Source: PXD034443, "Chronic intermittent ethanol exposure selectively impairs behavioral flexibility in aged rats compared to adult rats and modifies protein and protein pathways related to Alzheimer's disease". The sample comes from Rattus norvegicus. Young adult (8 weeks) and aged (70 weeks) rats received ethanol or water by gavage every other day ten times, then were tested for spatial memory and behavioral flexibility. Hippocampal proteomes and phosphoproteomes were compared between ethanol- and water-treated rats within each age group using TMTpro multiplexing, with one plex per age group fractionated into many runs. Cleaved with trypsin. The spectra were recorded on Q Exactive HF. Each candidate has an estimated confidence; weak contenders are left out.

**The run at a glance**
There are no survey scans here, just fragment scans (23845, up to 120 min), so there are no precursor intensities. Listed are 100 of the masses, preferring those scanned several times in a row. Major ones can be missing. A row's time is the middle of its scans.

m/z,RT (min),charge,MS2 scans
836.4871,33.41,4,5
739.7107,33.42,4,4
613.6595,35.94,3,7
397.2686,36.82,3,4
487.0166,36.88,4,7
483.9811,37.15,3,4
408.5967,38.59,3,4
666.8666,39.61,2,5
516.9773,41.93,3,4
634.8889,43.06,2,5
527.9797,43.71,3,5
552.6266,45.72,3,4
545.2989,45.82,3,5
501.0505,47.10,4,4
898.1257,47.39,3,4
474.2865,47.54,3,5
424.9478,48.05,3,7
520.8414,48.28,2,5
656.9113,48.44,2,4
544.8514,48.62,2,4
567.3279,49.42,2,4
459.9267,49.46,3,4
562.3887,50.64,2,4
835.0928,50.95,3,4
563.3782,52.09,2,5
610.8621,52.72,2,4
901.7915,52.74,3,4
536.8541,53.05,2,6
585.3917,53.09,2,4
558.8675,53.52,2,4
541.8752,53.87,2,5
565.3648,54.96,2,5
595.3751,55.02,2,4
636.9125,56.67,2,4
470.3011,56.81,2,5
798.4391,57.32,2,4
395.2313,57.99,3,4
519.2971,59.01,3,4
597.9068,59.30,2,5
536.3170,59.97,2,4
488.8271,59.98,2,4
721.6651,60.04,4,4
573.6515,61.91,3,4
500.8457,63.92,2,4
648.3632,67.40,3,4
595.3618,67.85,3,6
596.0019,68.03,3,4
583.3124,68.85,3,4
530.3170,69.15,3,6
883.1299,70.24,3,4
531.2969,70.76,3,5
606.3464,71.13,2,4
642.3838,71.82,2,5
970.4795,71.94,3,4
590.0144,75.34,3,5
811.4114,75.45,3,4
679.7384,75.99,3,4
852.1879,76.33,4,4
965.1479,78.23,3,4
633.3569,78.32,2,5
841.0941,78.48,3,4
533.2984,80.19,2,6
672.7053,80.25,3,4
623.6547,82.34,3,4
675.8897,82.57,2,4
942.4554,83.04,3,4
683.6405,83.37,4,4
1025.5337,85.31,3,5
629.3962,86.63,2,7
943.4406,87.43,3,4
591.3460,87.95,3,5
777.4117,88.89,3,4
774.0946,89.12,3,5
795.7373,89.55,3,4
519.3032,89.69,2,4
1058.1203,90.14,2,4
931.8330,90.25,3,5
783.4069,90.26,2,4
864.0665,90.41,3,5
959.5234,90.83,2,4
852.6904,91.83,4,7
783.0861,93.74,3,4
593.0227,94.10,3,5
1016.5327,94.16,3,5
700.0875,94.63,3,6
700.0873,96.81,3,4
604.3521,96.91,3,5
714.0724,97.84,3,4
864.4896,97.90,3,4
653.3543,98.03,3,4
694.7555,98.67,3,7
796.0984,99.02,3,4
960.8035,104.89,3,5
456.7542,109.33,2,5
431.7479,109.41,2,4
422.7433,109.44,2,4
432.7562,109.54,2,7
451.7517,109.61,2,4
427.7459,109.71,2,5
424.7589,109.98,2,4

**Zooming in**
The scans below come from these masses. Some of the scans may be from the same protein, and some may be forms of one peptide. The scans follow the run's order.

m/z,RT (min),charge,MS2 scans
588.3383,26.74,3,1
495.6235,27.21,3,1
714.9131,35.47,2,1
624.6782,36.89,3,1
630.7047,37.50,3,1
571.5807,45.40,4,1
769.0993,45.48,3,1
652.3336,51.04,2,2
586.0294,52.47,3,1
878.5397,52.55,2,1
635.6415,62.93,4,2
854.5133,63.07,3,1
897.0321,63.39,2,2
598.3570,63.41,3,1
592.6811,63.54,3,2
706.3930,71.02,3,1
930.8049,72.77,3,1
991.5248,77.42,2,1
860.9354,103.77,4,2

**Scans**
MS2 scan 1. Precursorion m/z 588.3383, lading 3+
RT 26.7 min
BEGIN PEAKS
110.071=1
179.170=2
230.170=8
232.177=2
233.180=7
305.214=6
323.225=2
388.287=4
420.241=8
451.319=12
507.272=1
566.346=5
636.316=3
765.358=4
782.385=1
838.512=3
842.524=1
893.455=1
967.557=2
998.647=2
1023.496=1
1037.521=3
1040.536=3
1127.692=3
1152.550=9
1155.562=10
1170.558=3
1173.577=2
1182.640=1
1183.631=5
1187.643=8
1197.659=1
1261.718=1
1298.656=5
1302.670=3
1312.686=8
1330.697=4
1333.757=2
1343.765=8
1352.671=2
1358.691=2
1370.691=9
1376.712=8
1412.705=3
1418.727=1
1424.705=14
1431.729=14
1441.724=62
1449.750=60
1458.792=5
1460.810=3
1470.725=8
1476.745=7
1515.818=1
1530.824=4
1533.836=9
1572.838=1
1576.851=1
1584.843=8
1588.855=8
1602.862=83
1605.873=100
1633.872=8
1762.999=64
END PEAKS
Fragment assignments: 1762.999 (prec), 451.319 (y1), 1343.765 (y6), 1312.686 (b6), 420.241 (b1), 305.214 (intact tag), 566.346 (y2), 765.358 (b4), 636.316 (b3), 1127.692 (y4), 998.647 (y3), 1197.659 (b5), 507.272 (b2)
Rank 1: (tmtpro)-DSEEK(tmtpro)DK(tmtpro) [0.90]
Source protein: Microtubule-associated protein 1A (Map1a, P34926)

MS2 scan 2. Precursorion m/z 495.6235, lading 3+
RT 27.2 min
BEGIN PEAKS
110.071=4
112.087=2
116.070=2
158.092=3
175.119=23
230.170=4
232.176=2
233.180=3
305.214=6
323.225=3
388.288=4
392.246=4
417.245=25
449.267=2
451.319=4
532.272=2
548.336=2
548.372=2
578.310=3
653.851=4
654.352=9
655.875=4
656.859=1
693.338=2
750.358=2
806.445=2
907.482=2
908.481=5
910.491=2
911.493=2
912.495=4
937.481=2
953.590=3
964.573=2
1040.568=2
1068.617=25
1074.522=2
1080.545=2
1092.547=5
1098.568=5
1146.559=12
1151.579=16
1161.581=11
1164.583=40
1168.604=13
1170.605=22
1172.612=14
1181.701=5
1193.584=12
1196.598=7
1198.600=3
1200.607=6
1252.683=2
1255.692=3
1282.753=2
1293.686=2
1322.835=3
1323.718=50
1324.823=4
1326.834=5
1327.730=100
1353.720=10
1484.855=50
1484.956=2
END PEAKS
Fragment assignments: 1484.855 (prec), 417.245 (y3), 1068.617 (b4), 175.119 (y1), 305.214 (intact tag), 1181.701 (b5), 655.875 (b6++), 392.246 (b1), 158.092 (y1-NH3), 953.590 (b3), 532.272 (y4), 964.573 (y5), 112.087 (imm R-NH3)
Rank 1: (tmtpro)-SEK(tmtpro)DLER [0.99]
Source protein: V-type proton ATPase subunit D (Atp6v1d, A0A8I6A161)

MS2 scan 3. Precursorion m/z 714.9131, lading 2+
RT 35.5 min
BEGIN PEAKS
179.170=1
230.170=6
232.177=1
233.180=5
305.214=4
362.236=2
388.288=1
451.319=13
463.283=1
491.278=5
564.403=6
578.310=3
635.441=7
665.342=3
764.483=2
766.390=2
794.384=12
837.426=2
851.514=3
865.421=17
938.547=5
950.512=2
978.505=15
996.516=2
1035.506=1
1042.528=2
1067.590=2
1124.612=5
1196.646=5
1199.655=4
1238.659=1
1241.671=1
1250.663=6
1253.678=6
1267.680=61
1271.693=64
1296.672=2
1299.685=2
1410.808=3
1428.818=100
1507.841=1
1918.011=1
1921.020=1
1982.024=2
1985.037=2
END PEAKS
Fragment assignments: 1428.818 (prec), 865.421 (b6), 978.505 (b7), 451.319 (y1), 794.384 (b5), 635.441 (y3), 564.403 (y2), 938.547 (y6), 491.278 (b2), 305.214 (intact tag), 578.310 (b3), 851.514 (y5), 665.342 (b4), 764.483 (y4), 362.236 (b1), 766.390 (a5), 950.512 (a7), 837.426 (a6), 1067.590 (y7), 463.283 (a2)
Rank 1: (tmtpro)-GESSEALK(tmtpro) [0.99]
Source protein: Microtubule-associated protein 1A (Map1a, P34926)

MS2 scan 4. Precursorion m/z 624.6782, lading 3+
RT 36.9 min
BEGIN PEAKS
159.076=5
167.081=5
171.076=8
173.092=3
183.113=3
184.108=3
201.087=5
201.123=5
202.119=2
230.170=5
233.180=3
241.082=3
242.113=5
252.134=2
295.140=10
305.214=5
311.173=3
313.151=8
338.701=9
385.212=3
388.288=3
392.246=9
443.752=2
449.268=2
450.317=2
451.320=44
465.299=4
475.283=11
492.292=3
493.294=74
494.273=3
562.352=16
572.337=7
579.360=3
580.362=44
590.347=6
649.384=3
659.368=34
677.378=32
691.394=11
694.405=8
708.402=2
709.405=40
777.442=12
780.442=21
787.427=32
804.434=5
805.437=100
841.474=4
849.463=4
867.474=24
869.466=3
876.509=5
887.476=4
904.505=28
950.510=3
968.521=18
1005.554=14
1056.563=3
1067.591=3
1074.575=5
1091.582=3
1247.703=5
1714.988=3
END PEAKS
Fragment assignments: 805.437 (b5), 493.294 (b2), 580.362 (y2), 451.320 (y1), 709.405 (y3), 659.368 (b4-H2O), 677.378 (b4), 787.427 (b5-H2O), 904.505 (b6), 867.474 (y5), 780.442 (y4), 968.521 (y6), 562.352 (a3), 1005.554 (b7), 777.442 (a5), 691.394 (y3-H2O), 475.283 (b2-H2O), 295.140 (internal-PSQ-H2O), 392.246 (b1), 313.151 (internal-PSQ), 572.337 (b3-H2O), 590.347 (b3), 876.509 (a6), 305.214 (intact tag), 159.076 (internal-SA), 201.087 (internal-AE), 201.123 (internal-VT), 1074.575 (b8-H2O), 887.476 (b6-NH3), 465.299 (a2), 849.463 (y5-H2O), 183.113 (internal-VT-H2O), 649.384 (a4), 950.510 (y6-H2O), 1067.591 (y7), 173.092 (internal-AE-CO)
Rank 1: (tmtpro)-STPSQVTSAEEK(tmtpro) [0.99]
Source protein: Microtubule-associated protein 1A (Map1a, P34926)

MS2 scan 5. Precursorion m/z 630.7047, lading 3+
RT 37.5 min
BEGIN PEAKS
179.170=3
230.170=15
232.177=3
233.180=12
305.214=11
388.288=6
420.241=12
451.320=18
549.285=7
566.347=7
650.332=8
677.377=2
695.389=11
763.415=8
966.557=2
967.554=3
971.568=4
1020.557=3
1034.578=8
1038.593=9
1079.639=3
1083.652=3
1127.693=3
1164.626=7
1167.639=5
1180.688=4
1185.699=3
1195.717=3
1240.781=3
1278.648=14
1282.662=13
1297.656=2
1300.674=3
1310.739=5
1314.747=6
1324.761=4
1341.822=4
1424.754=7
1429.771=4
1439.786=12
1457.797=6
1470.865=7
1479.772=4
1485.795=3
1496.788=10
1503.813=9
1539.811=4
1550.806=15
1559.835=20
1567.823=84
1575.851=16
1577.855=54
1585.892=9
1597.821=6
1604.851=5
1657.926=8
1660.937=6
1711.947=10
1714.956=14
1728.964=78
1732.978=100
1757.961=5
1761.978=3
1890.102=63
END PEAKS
Fragment assignments: 1890.102 (prec), 451.320 (y1), 1439.786 (b7), 420.241 (b1), 305.214 (intact tag), 695.389 (y3), 650.332 (b3), 763.415 (b4), 1470.865 (y7), 566.347 (y2), 549.285 (b2), 1324.761 (b6), 1341.822 (y6), 1240.781 (y5), 1195.717 (b5), 1127.693 (y4), 677.377 (y3-H2O)
Rank 1: (tmtpro)-DETLK(tmtpro)EDK(tmtpro) [0.90]
Source protein: Microtubule-associated protein 1A (Map1a, P34926)

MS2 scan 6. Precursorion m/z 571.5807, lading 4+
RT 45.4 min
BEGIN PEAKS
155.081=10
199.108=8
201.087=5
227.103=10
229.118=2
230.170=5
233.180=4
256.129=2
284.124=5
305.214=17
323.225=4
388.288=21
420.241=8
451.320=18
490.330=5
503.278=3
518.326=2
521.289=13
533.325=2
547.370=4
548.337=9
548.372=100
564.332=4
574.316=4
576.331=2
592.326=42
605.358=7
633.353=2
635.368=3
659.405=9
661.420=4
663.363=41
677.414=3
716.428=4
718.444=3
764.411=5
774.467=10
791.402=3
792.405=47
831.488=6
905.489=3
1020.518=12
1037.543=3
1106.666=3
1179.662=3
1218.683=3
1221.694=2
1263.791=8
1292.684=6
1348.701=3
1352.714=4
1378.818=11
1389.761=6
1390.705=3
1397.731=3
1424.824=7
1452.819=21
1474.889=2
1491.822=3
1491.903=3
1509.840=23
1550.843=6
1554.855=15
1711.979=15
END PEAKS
Fragment assignments: 548.372 (y2), 792.405 (b5), 592.326 (b3), 663.363 (b4), 1509.840 (b9), 1452.819 (b8), 451.320 (y1), 305.214 (intact tag), 521.289 (b2), 1020.518 (b7), 1378.818 (y7), 774.467 (y4), 155.081 (internal-GP), 227.103 (internal-PE), 548.337 (internal-DK(tmtpro)), 659.405 (y3-H2O), 1263.791 (y6), 420.241 (b1), 199.108 (internal-PE-CO), 1424.824 (a8), 605.358 (internal-DK(tmtpro)G), 831.488 (y5), 764.411 (a5), 490.330 (internal-K(tmtpro)G), 201.087 (internal-AE), 284.124 (internal-GPE), 564.332 (a3), 574.316 (b3-H2O), 716.428 (internal-K(tmtpro)GPE), 661.420 (internal-LDK(tmtpro)), 677.414 (y3), 635.368 (a4), 1491.903 (y8), 503.278 (b2-H2O), 905.489 (b6), 718.444 (internal-LDK(tmtpro)G), 1491.822 (b9-H2O), 229.118 (internal-LD)
Rank 1: (tmtpro)-DTAAELDK(tmtpro)GPEPK(tmtpro) [0.99]
Source protein: Microtubule-associated protein 1A (Map1a, P34926)

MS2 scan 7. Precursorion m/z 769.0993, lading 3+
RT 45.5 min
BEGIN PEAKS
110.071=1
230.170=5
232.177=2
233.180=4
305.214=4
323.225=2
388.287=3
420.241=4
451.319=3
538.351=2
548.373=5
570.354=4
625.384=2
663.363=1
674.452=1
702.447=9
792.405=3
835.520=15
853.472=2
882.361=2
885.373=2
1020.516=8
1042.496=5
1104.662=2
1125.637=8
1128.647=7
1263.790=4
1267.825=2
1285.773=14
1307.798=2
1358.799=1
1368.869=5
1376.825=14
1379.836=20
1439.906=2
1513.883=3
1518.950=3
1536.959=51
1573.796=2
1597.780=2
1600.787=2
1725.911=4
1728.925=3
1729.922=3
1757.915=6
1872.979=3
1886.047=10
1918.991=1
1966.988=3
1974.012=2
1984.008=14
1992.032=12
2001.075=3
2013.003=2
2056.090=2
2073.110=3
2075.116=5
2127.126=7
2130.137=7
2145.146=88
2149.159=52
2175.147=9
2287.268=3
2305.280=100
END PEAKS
Fragment assignments: 2305.280 (prec), 1886.047 (y12), 1757.915 (b11), 548.373 (y2), 1042.496 (b7), 420.241 (b1), 305.214 (intact tag), 1263.790 (y6), 1513.883 (y8), 1729.922 (a11), 451.319 (y1), 792.405 (b5), 663.363 (b4)
Rank 1: (tmtpro)-DTAAELDK(tmtpro)GPEPK(tmtpro) with a sodium ion in place of a proton (+21.982 Da); the site is not settled [0.40]; something else [0.60]
Source protein: Microtubule-associated protein 1A (Map1a, P34926), if the peptide is right

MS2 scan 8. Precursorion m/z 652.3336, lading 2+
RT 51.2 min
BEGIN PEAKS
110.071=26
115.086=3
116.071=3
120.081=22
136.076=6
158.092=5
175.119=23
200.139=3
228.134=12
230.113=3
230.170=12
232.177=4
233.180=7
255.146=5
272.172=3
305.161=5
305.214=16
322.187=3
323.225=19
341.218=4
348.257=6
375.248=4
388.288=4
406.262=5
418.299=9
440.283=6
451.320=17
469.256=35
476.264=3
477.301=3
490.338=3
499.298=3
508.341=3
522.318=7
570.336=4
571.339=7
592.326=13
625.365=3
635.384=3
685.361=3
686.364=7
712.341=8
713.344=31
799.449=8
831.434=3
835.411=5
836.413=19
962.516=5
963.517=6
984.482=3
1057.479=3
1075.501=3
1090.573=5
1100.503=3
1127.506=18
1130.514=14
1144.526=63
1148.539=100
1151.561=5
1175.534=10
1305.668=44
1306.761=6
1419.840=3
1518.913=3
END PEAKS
Fragment assignments: 469.256 (y3), 175.119 (y1), 120.081 (imm F), 305.214 (intact tag), 592.326 (b3), 712.341 (y5), 158.092 (y1-NH3), 835.411 (b5), 305.161 (y2-NH3), 406.262 (b1), 322.187 (y2), 477.301 (b2)
Rank 1: (tmtpro)-TADQDFFR [0.99]
Source protein: Microtubule-associated protein 1A (Map1a, P34926)

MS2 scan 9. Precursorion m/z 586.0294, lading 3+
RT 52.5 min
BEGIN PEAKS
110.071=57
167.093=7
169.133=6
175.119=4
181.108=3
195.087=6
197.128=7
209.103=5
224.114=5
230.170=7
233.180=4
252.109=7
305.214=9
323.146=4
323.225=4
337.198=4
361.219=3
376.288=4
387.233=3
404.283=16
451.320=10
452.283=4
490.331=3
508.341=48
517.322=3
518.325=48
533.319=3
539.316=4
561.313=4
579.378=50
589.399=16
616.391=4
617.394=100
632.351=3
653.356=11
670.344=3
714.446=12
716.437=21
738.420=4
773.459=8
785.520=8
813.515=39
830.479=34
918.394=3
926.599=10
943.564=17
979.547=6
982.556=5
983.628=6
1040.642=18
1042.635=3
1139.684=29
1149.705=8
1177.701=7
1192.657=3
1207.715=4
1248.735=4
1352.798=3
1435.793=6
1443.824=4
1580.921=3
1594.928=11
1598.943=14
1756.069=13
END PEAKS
Fragment assignments: 617.394 (b3), 110.071 (imm H), 579.378 (y3), 508.341 (y2), 518.325 (b2), 813.515 (b5), 830.479 (y6), 1139.684 (y9), 716.437 (y4), 1040.642 (b8), 943.564 (y7), 589.399 (a3), 404.283 (b1), 1756.069 (prec), 714.446 (b4), 451.320 (y1), 926.599 (b6), 305.214 (intact tag), 785.520 (a5), 773.459 (y5), 1149.705 (a9), 252.109 (internal-GGH), 167.093 (internal-GH-CO), 197.128 (internal-VP), 1177.701 (b9), 983.628 (b7), 169.133 (internal-VP-CO), 195.087 (internal-GH), 209.103 (internal-HA), 376.288 (a1), 323.146 (internal-GGHA), 1248.735 (b10), 561.313 (internal-PVIGGH), 1042.635 (y8), 1352.798 (y11), 181.108 (internal-HA-CO), 387.233 (y5++), 490.331 (a2)
Rank 1: (tmtpro)-VNVPVIGGHAGK(tmtpro) [0.99]
Source protein: Malate dehydrogenase, mitochondrial (Mdh2, P04636)

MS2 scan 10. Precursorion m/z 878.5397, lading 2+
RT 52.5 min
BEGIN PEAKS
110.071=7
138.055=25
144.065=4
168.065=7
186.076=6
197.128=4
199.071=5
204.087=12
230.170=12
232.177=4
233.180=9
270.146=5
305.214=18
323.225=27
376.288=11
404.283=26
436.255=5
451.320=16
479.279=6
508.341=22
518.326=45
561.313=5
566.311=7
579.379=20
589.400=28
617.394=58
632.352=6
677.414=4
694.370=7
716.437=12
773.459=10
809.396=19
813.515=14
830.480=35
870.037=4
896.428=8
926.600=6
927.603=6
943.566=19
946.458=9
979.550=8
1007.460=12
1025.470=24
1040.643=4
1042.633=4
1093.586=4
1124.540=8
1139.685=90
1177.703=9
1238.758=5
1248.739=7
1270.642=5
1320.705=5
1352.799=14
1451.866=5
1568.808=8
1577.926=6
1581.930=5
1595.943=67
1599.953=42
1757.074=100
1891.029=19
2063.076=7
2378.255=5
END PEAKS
Same neutral mass as scan 9, in a different charge state and at about the same time. Recurring here: scan 9's y3, y4, y5, y6, y7, y8, y9 and y11.
Fragment assignments: 1139.685 (y9), 617.394 (b3), 518.326 (b2), 830.480 (y6), 589.400 (a3), 404.283 (b1), 508.341 (y2), 579.379 (y3), 943.566 (y7), 305.214 (intact tag), 451.320 (y1), 813.515 (b5), 1352.799 (y11), 716.437 (y4), 376.288 (a1), 773.459 (y5), 1177.703 (b9), 110.071 (imm H), 1248.739 (b10), 927.603 (b6 M+1), 926.600 (b6), 1238.758 (y10), 561.313 (internal-PVIGGH), 1042.633 (y8), 1040.643 (b8), 197.128 (internal-VP)
Rank 1: (tmtpro)-VNVPVIGGHAGK(tmtpro) [0.99]
Source protein: Malate dehydrogenase, mitochondrial (Mdh2, P04636)

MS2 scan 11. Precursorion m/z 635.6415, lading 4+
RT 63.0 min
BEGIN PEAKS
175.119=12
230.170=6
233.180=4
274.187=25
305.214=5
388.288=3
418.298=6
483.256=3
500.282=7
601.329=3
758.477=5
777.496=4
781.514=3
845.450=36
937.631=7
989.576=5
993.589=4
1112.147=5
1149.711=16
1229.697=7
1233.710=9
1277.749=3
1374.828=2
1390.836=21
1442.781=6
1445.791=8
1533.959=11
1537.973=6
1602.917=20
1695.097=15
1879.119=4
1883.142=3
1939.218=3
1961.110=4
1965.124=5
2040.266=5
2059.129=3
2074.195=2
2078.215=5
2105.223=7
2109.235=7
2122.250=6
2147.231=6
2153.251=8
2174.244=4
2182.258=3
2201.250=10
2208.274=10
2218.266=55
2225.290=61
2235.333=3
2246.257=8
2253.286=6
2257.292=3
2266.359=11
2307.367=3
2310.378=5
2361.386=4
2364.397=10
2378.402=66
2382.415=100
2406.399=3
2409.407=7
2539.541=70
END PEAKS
Fragment assignments: 2539.541 (prec), 845.450 (y7), 274.187 (y2), 1390.836 (y9), 1602.917 (y11), 1149.711 (b5), 1695.097 (b7), 175.119 (y1), 2266.359 (b12), 2105.223 (y13-NH3), 500.282 (y4), 937.631 (b3), 2122.250 (y13), 418.298 (b1), 305.214 (intact tag), 758.477 (internal-K(tmtpro)PDL), 2040.266 (b10), 483.256 (y4-NH3), 1277.749 (y8), 1939.218 (b9), 601.329 (y5)
Rank 1: (tmtpro)-LSK(tmtpro)PDLK(tmtpro)PFTPEVR [0.99]
Source protein: Microtubule-associated protein 1A (Map1a, P34926)

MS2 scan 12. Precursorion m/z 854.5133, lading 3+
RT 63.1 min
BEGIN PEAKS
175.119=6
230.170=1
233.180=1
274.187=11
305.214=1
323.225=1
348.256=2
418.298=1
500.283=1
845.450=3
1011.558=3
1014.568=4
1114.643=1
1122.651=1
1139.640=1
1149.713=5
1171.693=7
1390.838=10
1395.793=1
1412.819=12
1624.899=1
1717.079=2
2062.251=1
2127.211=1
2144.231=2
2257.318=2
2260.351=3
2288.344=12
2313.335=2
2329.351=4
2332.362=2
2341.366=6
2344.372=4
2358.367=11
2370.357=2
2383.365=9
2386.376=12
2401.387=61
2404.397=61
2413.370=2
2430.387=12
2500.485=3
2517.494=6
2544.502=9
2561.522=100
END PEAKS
Relative to scan 11, this peptide measures about 21.98 Da heavier. Recurring here: that scan's b1, y1, y2, y4, y7 and y9. Shifted by that mass: scan 11's b5 to 1171.693, b7 to 1717.079, b10 to 2062.251, b12 to 2288.344, y11 to 1624.899.
Fragment assignments: 2561.522 (prec), 2288.344 (b12), 274.187 (y2), 1390.838 (y9), 1171.693 (b5), 175.119 (y1), 2260.351 (a12), 845.450 (y7), 1717.079 (b7), 2144.231 (y13), 500.283 (y4), 2127.211 (y13-NH3), 418.298 (b1), 2062.251 (b10), 305.214 (intact tag), 1624.899 (y11)
Rank 1: (tmtpro)-LSK(tmtpro)PDLK(tmtpro)PFTPEVR with a sodium ion in place of a proton (+21.982 Da) (unlocalised) [0.90]
Source protein: Microtubule-associated protein 1A (Map1a, P34926)

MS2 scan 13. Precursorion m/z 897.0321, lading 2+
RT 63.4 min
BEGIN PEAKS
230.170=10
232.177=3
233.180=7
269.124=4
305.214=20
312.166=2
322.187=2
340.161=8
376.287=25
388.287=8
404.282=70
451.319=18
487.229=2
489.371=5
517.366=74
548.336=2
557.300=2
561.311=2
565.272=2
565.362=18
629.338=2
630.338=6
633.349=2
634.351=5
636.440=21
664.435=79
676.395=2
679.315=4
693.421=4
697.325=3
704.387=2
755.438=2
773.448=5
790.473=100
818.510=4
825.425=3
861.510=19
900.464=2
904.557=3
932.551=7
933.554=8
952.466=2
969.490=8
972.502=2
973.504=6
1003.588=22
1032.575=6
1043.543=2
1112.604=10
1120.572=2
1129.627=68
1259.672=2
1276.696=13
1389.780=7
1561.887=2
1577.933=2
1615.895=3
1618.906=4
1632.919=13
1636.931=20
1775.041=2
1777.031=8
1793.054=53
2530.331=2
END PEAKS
Fragment assignments: 790.473 (y4), 664.435 (b3), 517.366 (b2), 404.282 (b1), 1129.627 (y8), 1793.054 (prec), 376.287 (a1), 1003.588 (b7), 636.440 (a3), 305.214 (intact tag), 861.510 (y5), 565.362 (y2), 451.319 (y1), 1276.696 (y9), 1112.604 (y8-NH3), 933.554 (b6 M+1), 340.161 (internal-PQN), 932.551 (b6), 1389.780 (y10), 630.338 (y9-NH3++), 1032.575 (y7), 773.448 (y4-NH3), 489.371 (a2), 269.124 (internal-PGN), 693.421 (y3), 818.510 (b5), 904.557 (a6), 1259.672 (y9-NH3), 565.272 (internal-PGNAPQ), 676.395 (y3-NH3), 548.336 (y2-NH3)
Rank 1: (tmtpro)-VLFPGNAPQNK(tmtpro) [0.99]
Source protein: Microtubule-associated protein 1A (Map1a, P34926)

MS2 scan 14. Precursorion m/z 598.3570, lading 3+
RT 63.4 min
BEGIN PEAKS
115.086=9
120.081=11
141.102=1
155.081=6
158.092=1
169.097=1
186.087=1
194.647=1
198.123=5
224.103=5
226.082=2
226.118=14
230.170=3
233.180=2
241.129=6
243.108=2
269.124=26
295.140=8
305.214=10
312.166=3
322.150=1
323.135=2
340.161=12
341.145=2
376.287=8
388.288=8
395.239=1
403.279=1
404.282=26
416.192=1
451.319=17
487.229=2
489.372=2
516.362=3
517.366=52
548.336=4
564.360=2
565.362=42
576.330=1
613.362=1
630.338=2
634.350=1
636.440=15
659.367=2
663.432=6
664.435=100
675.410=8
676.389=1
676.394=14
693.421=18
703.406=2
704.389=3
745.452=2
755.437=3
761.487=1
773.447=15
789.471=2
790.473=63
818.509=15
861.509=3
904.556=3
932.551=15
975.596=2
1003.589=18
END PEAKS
Same neutral mass as scan 13, in a different charge state and at about the same time. Shared peaks include that scan's b5, b6, b7, y1, y2, y3, y4 and y5.
Fragment assignments: 664.435 (b3), 790.473 (y4), 517.366 (b2), 565.362 (y2), 404.282 (b1), 269.124 (internal-PGN), 693.421 (y3), 1003.589 (b7), 451.319 (y1), 818.509 (b5), 773.447 (y4-NH3), 932.551 (b6), 636.440 (a3), 676.394 (y3-NH3), 226.118 (internal-PQ), 340.161 (internal-PQN), 120.081 (imm F), 305.214 (intact tag), 376.287 (a1), 675.410 (y3-H2O), 155.081 (internal-PG), 198.123 (internal-PQ-CO), 548.336 (y2-NH3), 904.556 (a6), 861.509 (y5), 975.596 (a7), 489.372 (a2), 630.338 (y9-NH3++), 243.108 (internal-QN), 158.092 (internal-NA-CO), 141.102 (internal-AP-CO), 761.487 (b4), 416.192 (internal-FPGN), 169.097 (internal-AP), 186.087 (internal-NA)
Rank 1: (tmtpro)-VLFPGNAPQNK(tmtpro) [0.99]
Source protein: Microtubule-associated protein 1A (Map1a, P34926)

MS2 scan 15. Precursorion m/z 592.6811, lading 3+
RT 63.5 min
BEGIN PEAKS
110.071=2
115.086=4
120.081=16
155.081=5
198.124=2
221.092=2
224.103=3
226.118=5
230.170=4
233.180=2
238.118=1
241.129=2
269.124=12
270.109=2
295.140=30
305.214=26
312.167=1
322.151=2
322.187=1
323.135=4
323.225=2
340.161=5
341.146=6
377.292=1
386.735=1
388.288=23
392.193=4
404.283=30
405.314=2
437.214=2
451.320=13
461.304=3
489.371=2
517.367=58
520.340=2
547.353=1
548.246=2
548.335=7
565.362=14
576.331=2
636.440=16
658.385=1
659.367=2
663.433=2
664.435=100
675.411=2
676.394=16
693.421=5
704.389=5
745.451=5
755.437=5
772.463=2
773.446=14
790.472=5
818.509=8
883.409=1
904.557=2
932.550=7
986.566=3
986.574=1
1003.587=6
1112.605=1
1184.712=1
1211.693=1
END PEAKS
Compared with scan 14, the neutral mass is about 17.03 Da lighter. The peaks in common include scan 14's b1, b2, b3, b5, b6, b7, y1 and y2. Shifted by that mass: that scan's y3 to 676.394, y4 to 773.446.
Fragment assignments: 664.435 (b3), 517.367 (b2), 404.283 (b1), 305.214 (intact tag), 120.081 (imm F), 676.394 (y3), 636.440 (a3), 565.362 (y2), 773.446 (y4), 451.320 (y1), 269.124 (internal-PGN), 818.509 (b5), 932.550 (b6), 548.335 (y2-NH3), 1003.587 (b7), 340.161 (internal-PGNA), 155.081 (internal-PG), 755.437 (y4-H2O), 323.135 (internal-PQ(-nh3)N), 986.566 (b7-NH3), 437.214 (internal-PGNAP), 489.371 (a2), 659.367 (y3-NH3), 548.246 (internal-PGNAPQ(-nh3)), 904.557 (a6), 547.353 (y2-H2O), 1112.605 (y8), 658.385 (y3-H2O)
Rank 1: (tmtpro)-VLFPGNAPQ(-nh3)NK(tmtpro) [0.70]; something else [0.30]
Source protein: Microtubule-associated protein 1A (Map1a, P34926), if the peptide is right

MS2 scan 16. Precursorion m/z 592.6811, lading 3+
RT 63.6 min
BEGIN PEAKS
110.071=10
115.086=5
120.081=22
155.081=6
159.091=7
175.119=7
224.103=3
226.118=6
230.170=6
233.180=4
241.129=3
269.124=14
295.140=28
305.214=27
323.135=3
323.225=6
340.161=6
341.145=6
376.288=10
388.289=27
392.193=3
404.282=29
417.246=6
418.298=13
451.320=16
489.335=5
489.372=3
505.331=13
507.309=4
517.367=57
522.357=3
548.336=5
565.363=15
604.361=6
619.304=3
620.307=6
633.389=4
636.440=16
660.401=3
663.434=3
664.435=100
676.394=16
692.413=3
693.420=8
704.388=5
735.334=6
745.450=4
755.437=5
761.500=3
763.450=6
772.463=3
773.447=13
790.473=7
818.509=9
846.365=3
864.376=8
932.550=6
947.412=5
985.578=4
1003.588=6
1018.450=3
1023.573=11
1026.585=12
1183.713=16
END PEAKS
Fragment assignments: 664.435 (b3), 517.367 (b2), 404.282 (b1), 305.214 (intact tag), 120.081 (imm F), 451.320 (y1), 676.394 (y3), 636.440 (a3), 565.363 (y2), 269.124 (internal-PGN), 773.447 (y4), 376.288 (a1), 818.509 (b5), 155.081 (internal-PG), 932.550 (b6), 1003.588 (b7), 340.161 (internal-PGNA), 548.336 (y2-NH3), 755.437 (y4-H2O), 985.578 (b7-H2O), 323.135 (internal-PQ(-nh3)N), 489.372 (a2)
Rank 1: (tmtpro)-VLFPGNAPQ(-nh3)NK(tmtpro) [0.40]; something else [0.60]
Source protein: Microtubule-associated protein 1A (Map1a, P34926), if the peptide is right

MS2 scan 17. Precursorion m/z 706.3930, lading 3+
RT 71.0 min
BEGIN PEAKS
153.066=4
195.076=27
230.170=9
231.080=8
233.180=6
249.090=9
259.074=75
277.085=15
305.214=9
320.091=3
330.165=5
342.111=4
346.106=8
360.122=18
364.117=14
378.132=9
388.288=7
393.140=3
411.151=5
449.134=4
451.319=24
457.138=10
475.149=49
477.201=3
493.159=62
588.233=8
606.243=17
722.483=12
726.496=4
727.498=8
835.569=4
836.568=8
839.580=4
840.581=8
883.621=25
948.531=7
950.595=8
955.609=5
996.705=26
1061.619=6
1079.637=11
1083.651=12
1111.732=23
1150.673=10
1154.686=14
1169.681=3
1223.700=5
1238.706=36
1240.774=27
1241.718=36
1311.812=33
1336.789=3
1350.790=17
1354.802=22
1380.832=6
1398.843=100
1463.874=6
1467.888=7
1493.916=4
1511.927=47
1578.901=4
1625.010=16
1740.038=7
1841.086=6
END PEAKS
Fragment assignments: 1398.843 (y7), 259.074 (b2-H2O), 493.159 (b4), 475.149 (b4-H2O), 1511.927 (y8), 1311.812 (y6), 1240.774 (y5), 996.705 (y3), 883.621 (y2), 451.319 (y1), 1111.732 (y4), 360.122 (b3-H2O), 606.243 (b5), 1625.010 (y9), 277.085 (b2), 364.117 (internal-M(ox)TD), 378.132 (b3), 305.214 (intact tag), 249.090 (a2), 346.106 (internal-M(ox)TD-H2O), 588.233 (b5-H2O), 1740.038 (y10), 1841.086 (y11), 1380.832 (y7-H2O), 330.165 (internal-TDL), 1493.916 (y8-H2O), 477.201 (internal-M(ox)TDL)
Rank 1: (ac)-SM(ox)TDLLSAEDIK(tmtpro)K(tmtpro) [0.99]
Source protein: Parvalbumin alpha (Pvalb, P02625)

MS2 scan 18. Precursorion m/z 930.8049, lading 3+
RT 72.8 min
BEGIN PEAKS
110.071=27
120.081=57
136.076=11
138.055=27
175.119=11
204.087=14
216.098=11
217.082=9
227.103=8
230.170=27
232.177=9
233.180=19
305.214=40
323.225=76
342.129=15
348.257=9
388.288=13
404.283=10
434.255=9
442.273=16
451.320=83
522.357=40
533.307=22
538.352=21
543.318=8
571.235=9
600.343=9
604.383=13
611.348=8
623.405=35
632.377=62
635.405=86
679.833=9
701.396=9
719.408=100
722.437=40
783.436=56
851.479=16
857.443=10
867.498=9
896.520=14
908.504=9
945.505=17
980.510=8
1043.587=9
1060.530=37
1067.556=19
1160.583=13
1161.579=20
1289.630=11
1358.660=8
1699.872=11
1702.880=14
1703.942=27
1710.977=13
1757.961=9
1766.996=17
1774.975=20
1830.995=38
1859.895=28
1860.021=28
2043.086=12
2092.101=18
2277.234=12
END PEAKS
Fragment assignments: 719.408 (b4), 635.405 (y3), 451.320 (y1), 632.377 (b3), 120.081 (imm F), 305.214 (intact tag), 722.437 (y4), 1060.530 (b7), 533.307 (b2), 538.352 (y2), 1161.579 (b8), 1067.556 (y7), 945.505 (b6), 851.479 (y5), 342.129 (internal-PED), 604.383 (a3), 1289.630 (b9), 216.098 (internal-QS), 217.082 (internal-DT), 571.235 (internal-PEDTQ), 701.396 (b4-H2O), 1358.660 (b10-H2O), 227.103 (internal-PE)
Rank 1: (tmtpro)-PMVSPEDTQSLSFSEESPSK(tmtpro) [0.99]
Source protein: Microtubule-associated protein 1A (Map1a, P34926)

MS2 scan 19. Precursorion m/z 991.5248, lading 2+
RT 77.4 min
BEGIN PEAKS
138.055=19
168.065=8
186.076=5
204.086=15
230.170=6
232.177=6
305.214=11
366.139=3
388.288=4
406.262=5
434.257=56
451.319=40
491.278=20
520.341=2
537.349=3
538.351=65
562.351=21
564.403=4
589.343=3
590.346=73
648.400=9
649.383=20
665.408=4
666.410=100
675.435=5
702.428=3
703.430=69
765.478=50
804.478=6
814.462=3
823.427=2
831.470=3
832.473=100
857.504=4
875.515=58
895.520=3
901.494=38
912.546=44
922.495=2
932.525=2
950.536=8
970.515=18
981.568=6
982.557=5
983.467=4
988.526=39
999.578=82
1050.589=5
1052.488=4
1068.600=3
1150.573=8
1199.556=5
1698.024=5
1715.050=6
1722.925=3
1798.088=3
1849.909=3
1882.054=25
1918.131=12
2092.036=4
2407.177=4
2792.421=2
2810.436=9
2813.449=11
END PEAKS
Fragment assignments: 666.410 (y3), 832.473 (b5), 999.578 (y6), 590.346 (b3), 703.430 (b4), 538.351 (y2), 434.257 (b1), 765.478 (y4), 912.546 (y5), 451.319 (y1), 562.351 (a3), 649.383 (y3-NH3), 491.278 (b2), 305.214 (intact tag), 648.400 (y3-H2O), 1150.573 (y7), 804.478 (a5), 981.568 (y6-H2O), 1199.556 (b8-H2O), 406.262 (a1), 675.435 (a4), 982.557 (y6-NH3), 1052.488 (b7-H2O), 983.467 (b6), 814.462 (b5-H2O), 895.520 (y5-NH3), 520.341 (y2-H2O)
Rank 1: (tmtpro)-EGVIEC(triox)SFVQSK(tmtpro) [0.90]
Source protein: Malate dehydrogenase, mitochondrial (Mdh2, P04636)

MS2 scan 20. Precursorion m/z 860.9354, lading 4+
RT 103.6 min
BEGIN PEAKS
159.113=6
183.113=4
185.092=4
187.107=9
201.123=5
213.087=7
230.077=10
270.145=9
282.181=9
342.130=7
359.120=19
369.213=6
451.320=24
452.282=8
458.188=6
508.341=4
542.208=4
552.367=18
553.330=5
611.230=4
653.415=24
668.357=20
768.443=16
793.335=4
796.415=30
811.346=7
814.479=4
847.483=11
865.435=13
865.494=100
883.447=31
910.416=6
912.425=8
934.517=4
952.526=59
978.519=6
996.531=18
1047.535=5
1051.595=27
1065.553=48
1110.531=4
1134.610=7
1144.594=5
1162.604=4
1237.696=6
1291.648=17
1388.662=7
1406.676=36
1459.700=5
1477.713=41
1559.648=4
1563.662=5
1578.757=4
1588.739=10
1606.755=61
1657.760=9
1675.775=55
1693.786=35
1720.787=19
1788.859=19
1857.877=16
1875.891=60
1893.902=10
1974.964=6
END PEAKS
Fragment assignments: 865.494 (y5), 1606.755 (b12-H3PO4), 952.526 (y6), 1065.553 (b7-H3PO4), 1477.713 (b11-H3PO4), 1406.676 (b10-H3PO4), 1693.786 (b13-H3PO4), 883.447 (b5), 796.415 (b4), 1051.595 (y7), 653.415 (y3), 451.320 (y1), 668.357 (b3), 996.531 (b6), 552.367 (y2), 1291.648 (b9-H3PO4), 768.443 (y4), 865.435 (b5-H2O), 847.483 (y5-H2O), 1893.902 (b15-H3PO4), 187.107 (internal-SV), 452.282 (b1), 342.130 (internal-PED), 213.087 (internal-PD), 159.113 (internal-SV-CO), 978.519 (b6-H2O), 1237.696 (y9), 553.330 (b2), 201.123 (internal-SL), 185.092 (internal-SP), 542.208 (internal-PEDAE), 1162.604 (b8-H3PO4), 183.113 (internal-SL-H2O), 934.517 (y6-H2O)
Rank 1: (tmtpro)-FTDQSLS(ph)PEDAESLSVLSVVSPDTTK(tmtpro) [0.98]
Source protein: Microtubule-associated protein 1A (Map1a, P34926)

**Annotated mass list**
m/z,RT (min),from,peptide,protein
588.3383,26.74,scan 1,(tmtpro)-DSEEK(tmtpro)DK(tmtpro),Map1a
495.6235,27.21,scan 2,(tmtpro)-SEK(tmtpro)DLER,Atp6v1d
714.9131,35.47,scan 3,(tmtpro)-GESSEALK(tmtpro),Map1a
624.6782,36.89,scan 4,(tmtpro)-STPSQVTSAEEK(tmtpro),Map1a
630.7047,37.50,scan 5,(tmtpro)-DETLK(tmtpro)EDK(tmtpro),Map1a
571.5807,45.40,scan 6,(tmtpro)-DTAAELDK(tmtpro)GPEPK(tmtpro),Map1a
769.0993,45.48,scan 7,(tmtpro)-DTAAELDK(tmtpro)GPEPK(tmtpro) with a sodium ion in place of a proton (+21.982 Da); the site is not settled (only a guess),"Map1a, if the peptide is right"
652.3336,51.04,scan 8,(tmtpro)-TADQDFFR,Map1a
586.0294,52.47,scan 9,(tmtpro)-VNVPVIGGHAGK(tmtpro),Mdh2
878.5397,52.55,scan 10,(tmtpro)-VNVPVIGGHAGK(tmtpro),Mdh2
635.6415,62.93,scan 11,(tmtpro)-LSK(tmtpro)PDLK(tmtpro)PFTPEVR,Map1a
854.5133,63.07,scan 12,(tmtpro)-LSK(tmtpro)PDLK(tmtpro)PFTPEVR with a sodium ion in place of a proton (+21.982 Da) (unlocalised),Map1a
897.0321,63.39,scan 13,(tmtpro)-VLFPGNAPQNK(tmtpro),Map1a
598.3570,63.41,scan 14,(tmtpro)-VLFPGNAPQNK(tmtpro),Map1a
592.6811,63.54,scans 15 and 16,(tmtpro)-VLFPGNAPQ(-nh3)NK(tmtpro) (uncertain),"Map1a, if the peptide is right"
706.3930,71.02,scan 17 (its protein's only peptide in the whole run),(ac)-SM(ox)TDLLSAEDIK(tmtpro)K(tmtpro),Pvalb (rests on one peptide)
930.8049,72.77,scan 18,(tmtpro)-PMVSPEDTQSLSFSEESPSK(tmtpro),Map1a
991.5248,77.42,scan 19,(tmtpro)-EGVIEC(triox)SFVQSK(tmtpro),Mdh2
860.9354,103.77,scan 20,(tmtpro)-FTDQSLS(ph)PEDAESLSVLSVVSPDTTK(tmtpro),Map1a

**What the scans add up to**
- Scans 1, 3, 4, 5, 6, 8, 11, 12, 13, 14, 18 and 20: 10 peptides of Microtubule-associated protein 1A (Map1a, P34926). These scans cover residues 265-275, 382-389, 459-472, 1128-1153, 1175-1194, 1387-1399, 1446-1452, 1536-1543, 2620-2631 and 2677-2684 of its 2774 residues. Scans 7, 15 and 16 may belong here too.
- Scans 9, 10 and 19: 2 peptides of Malate dehydrogenase, mitochondrial (Mdh2, P04636). These scans cover residues 192-203 and 270-281 of its 338 residues.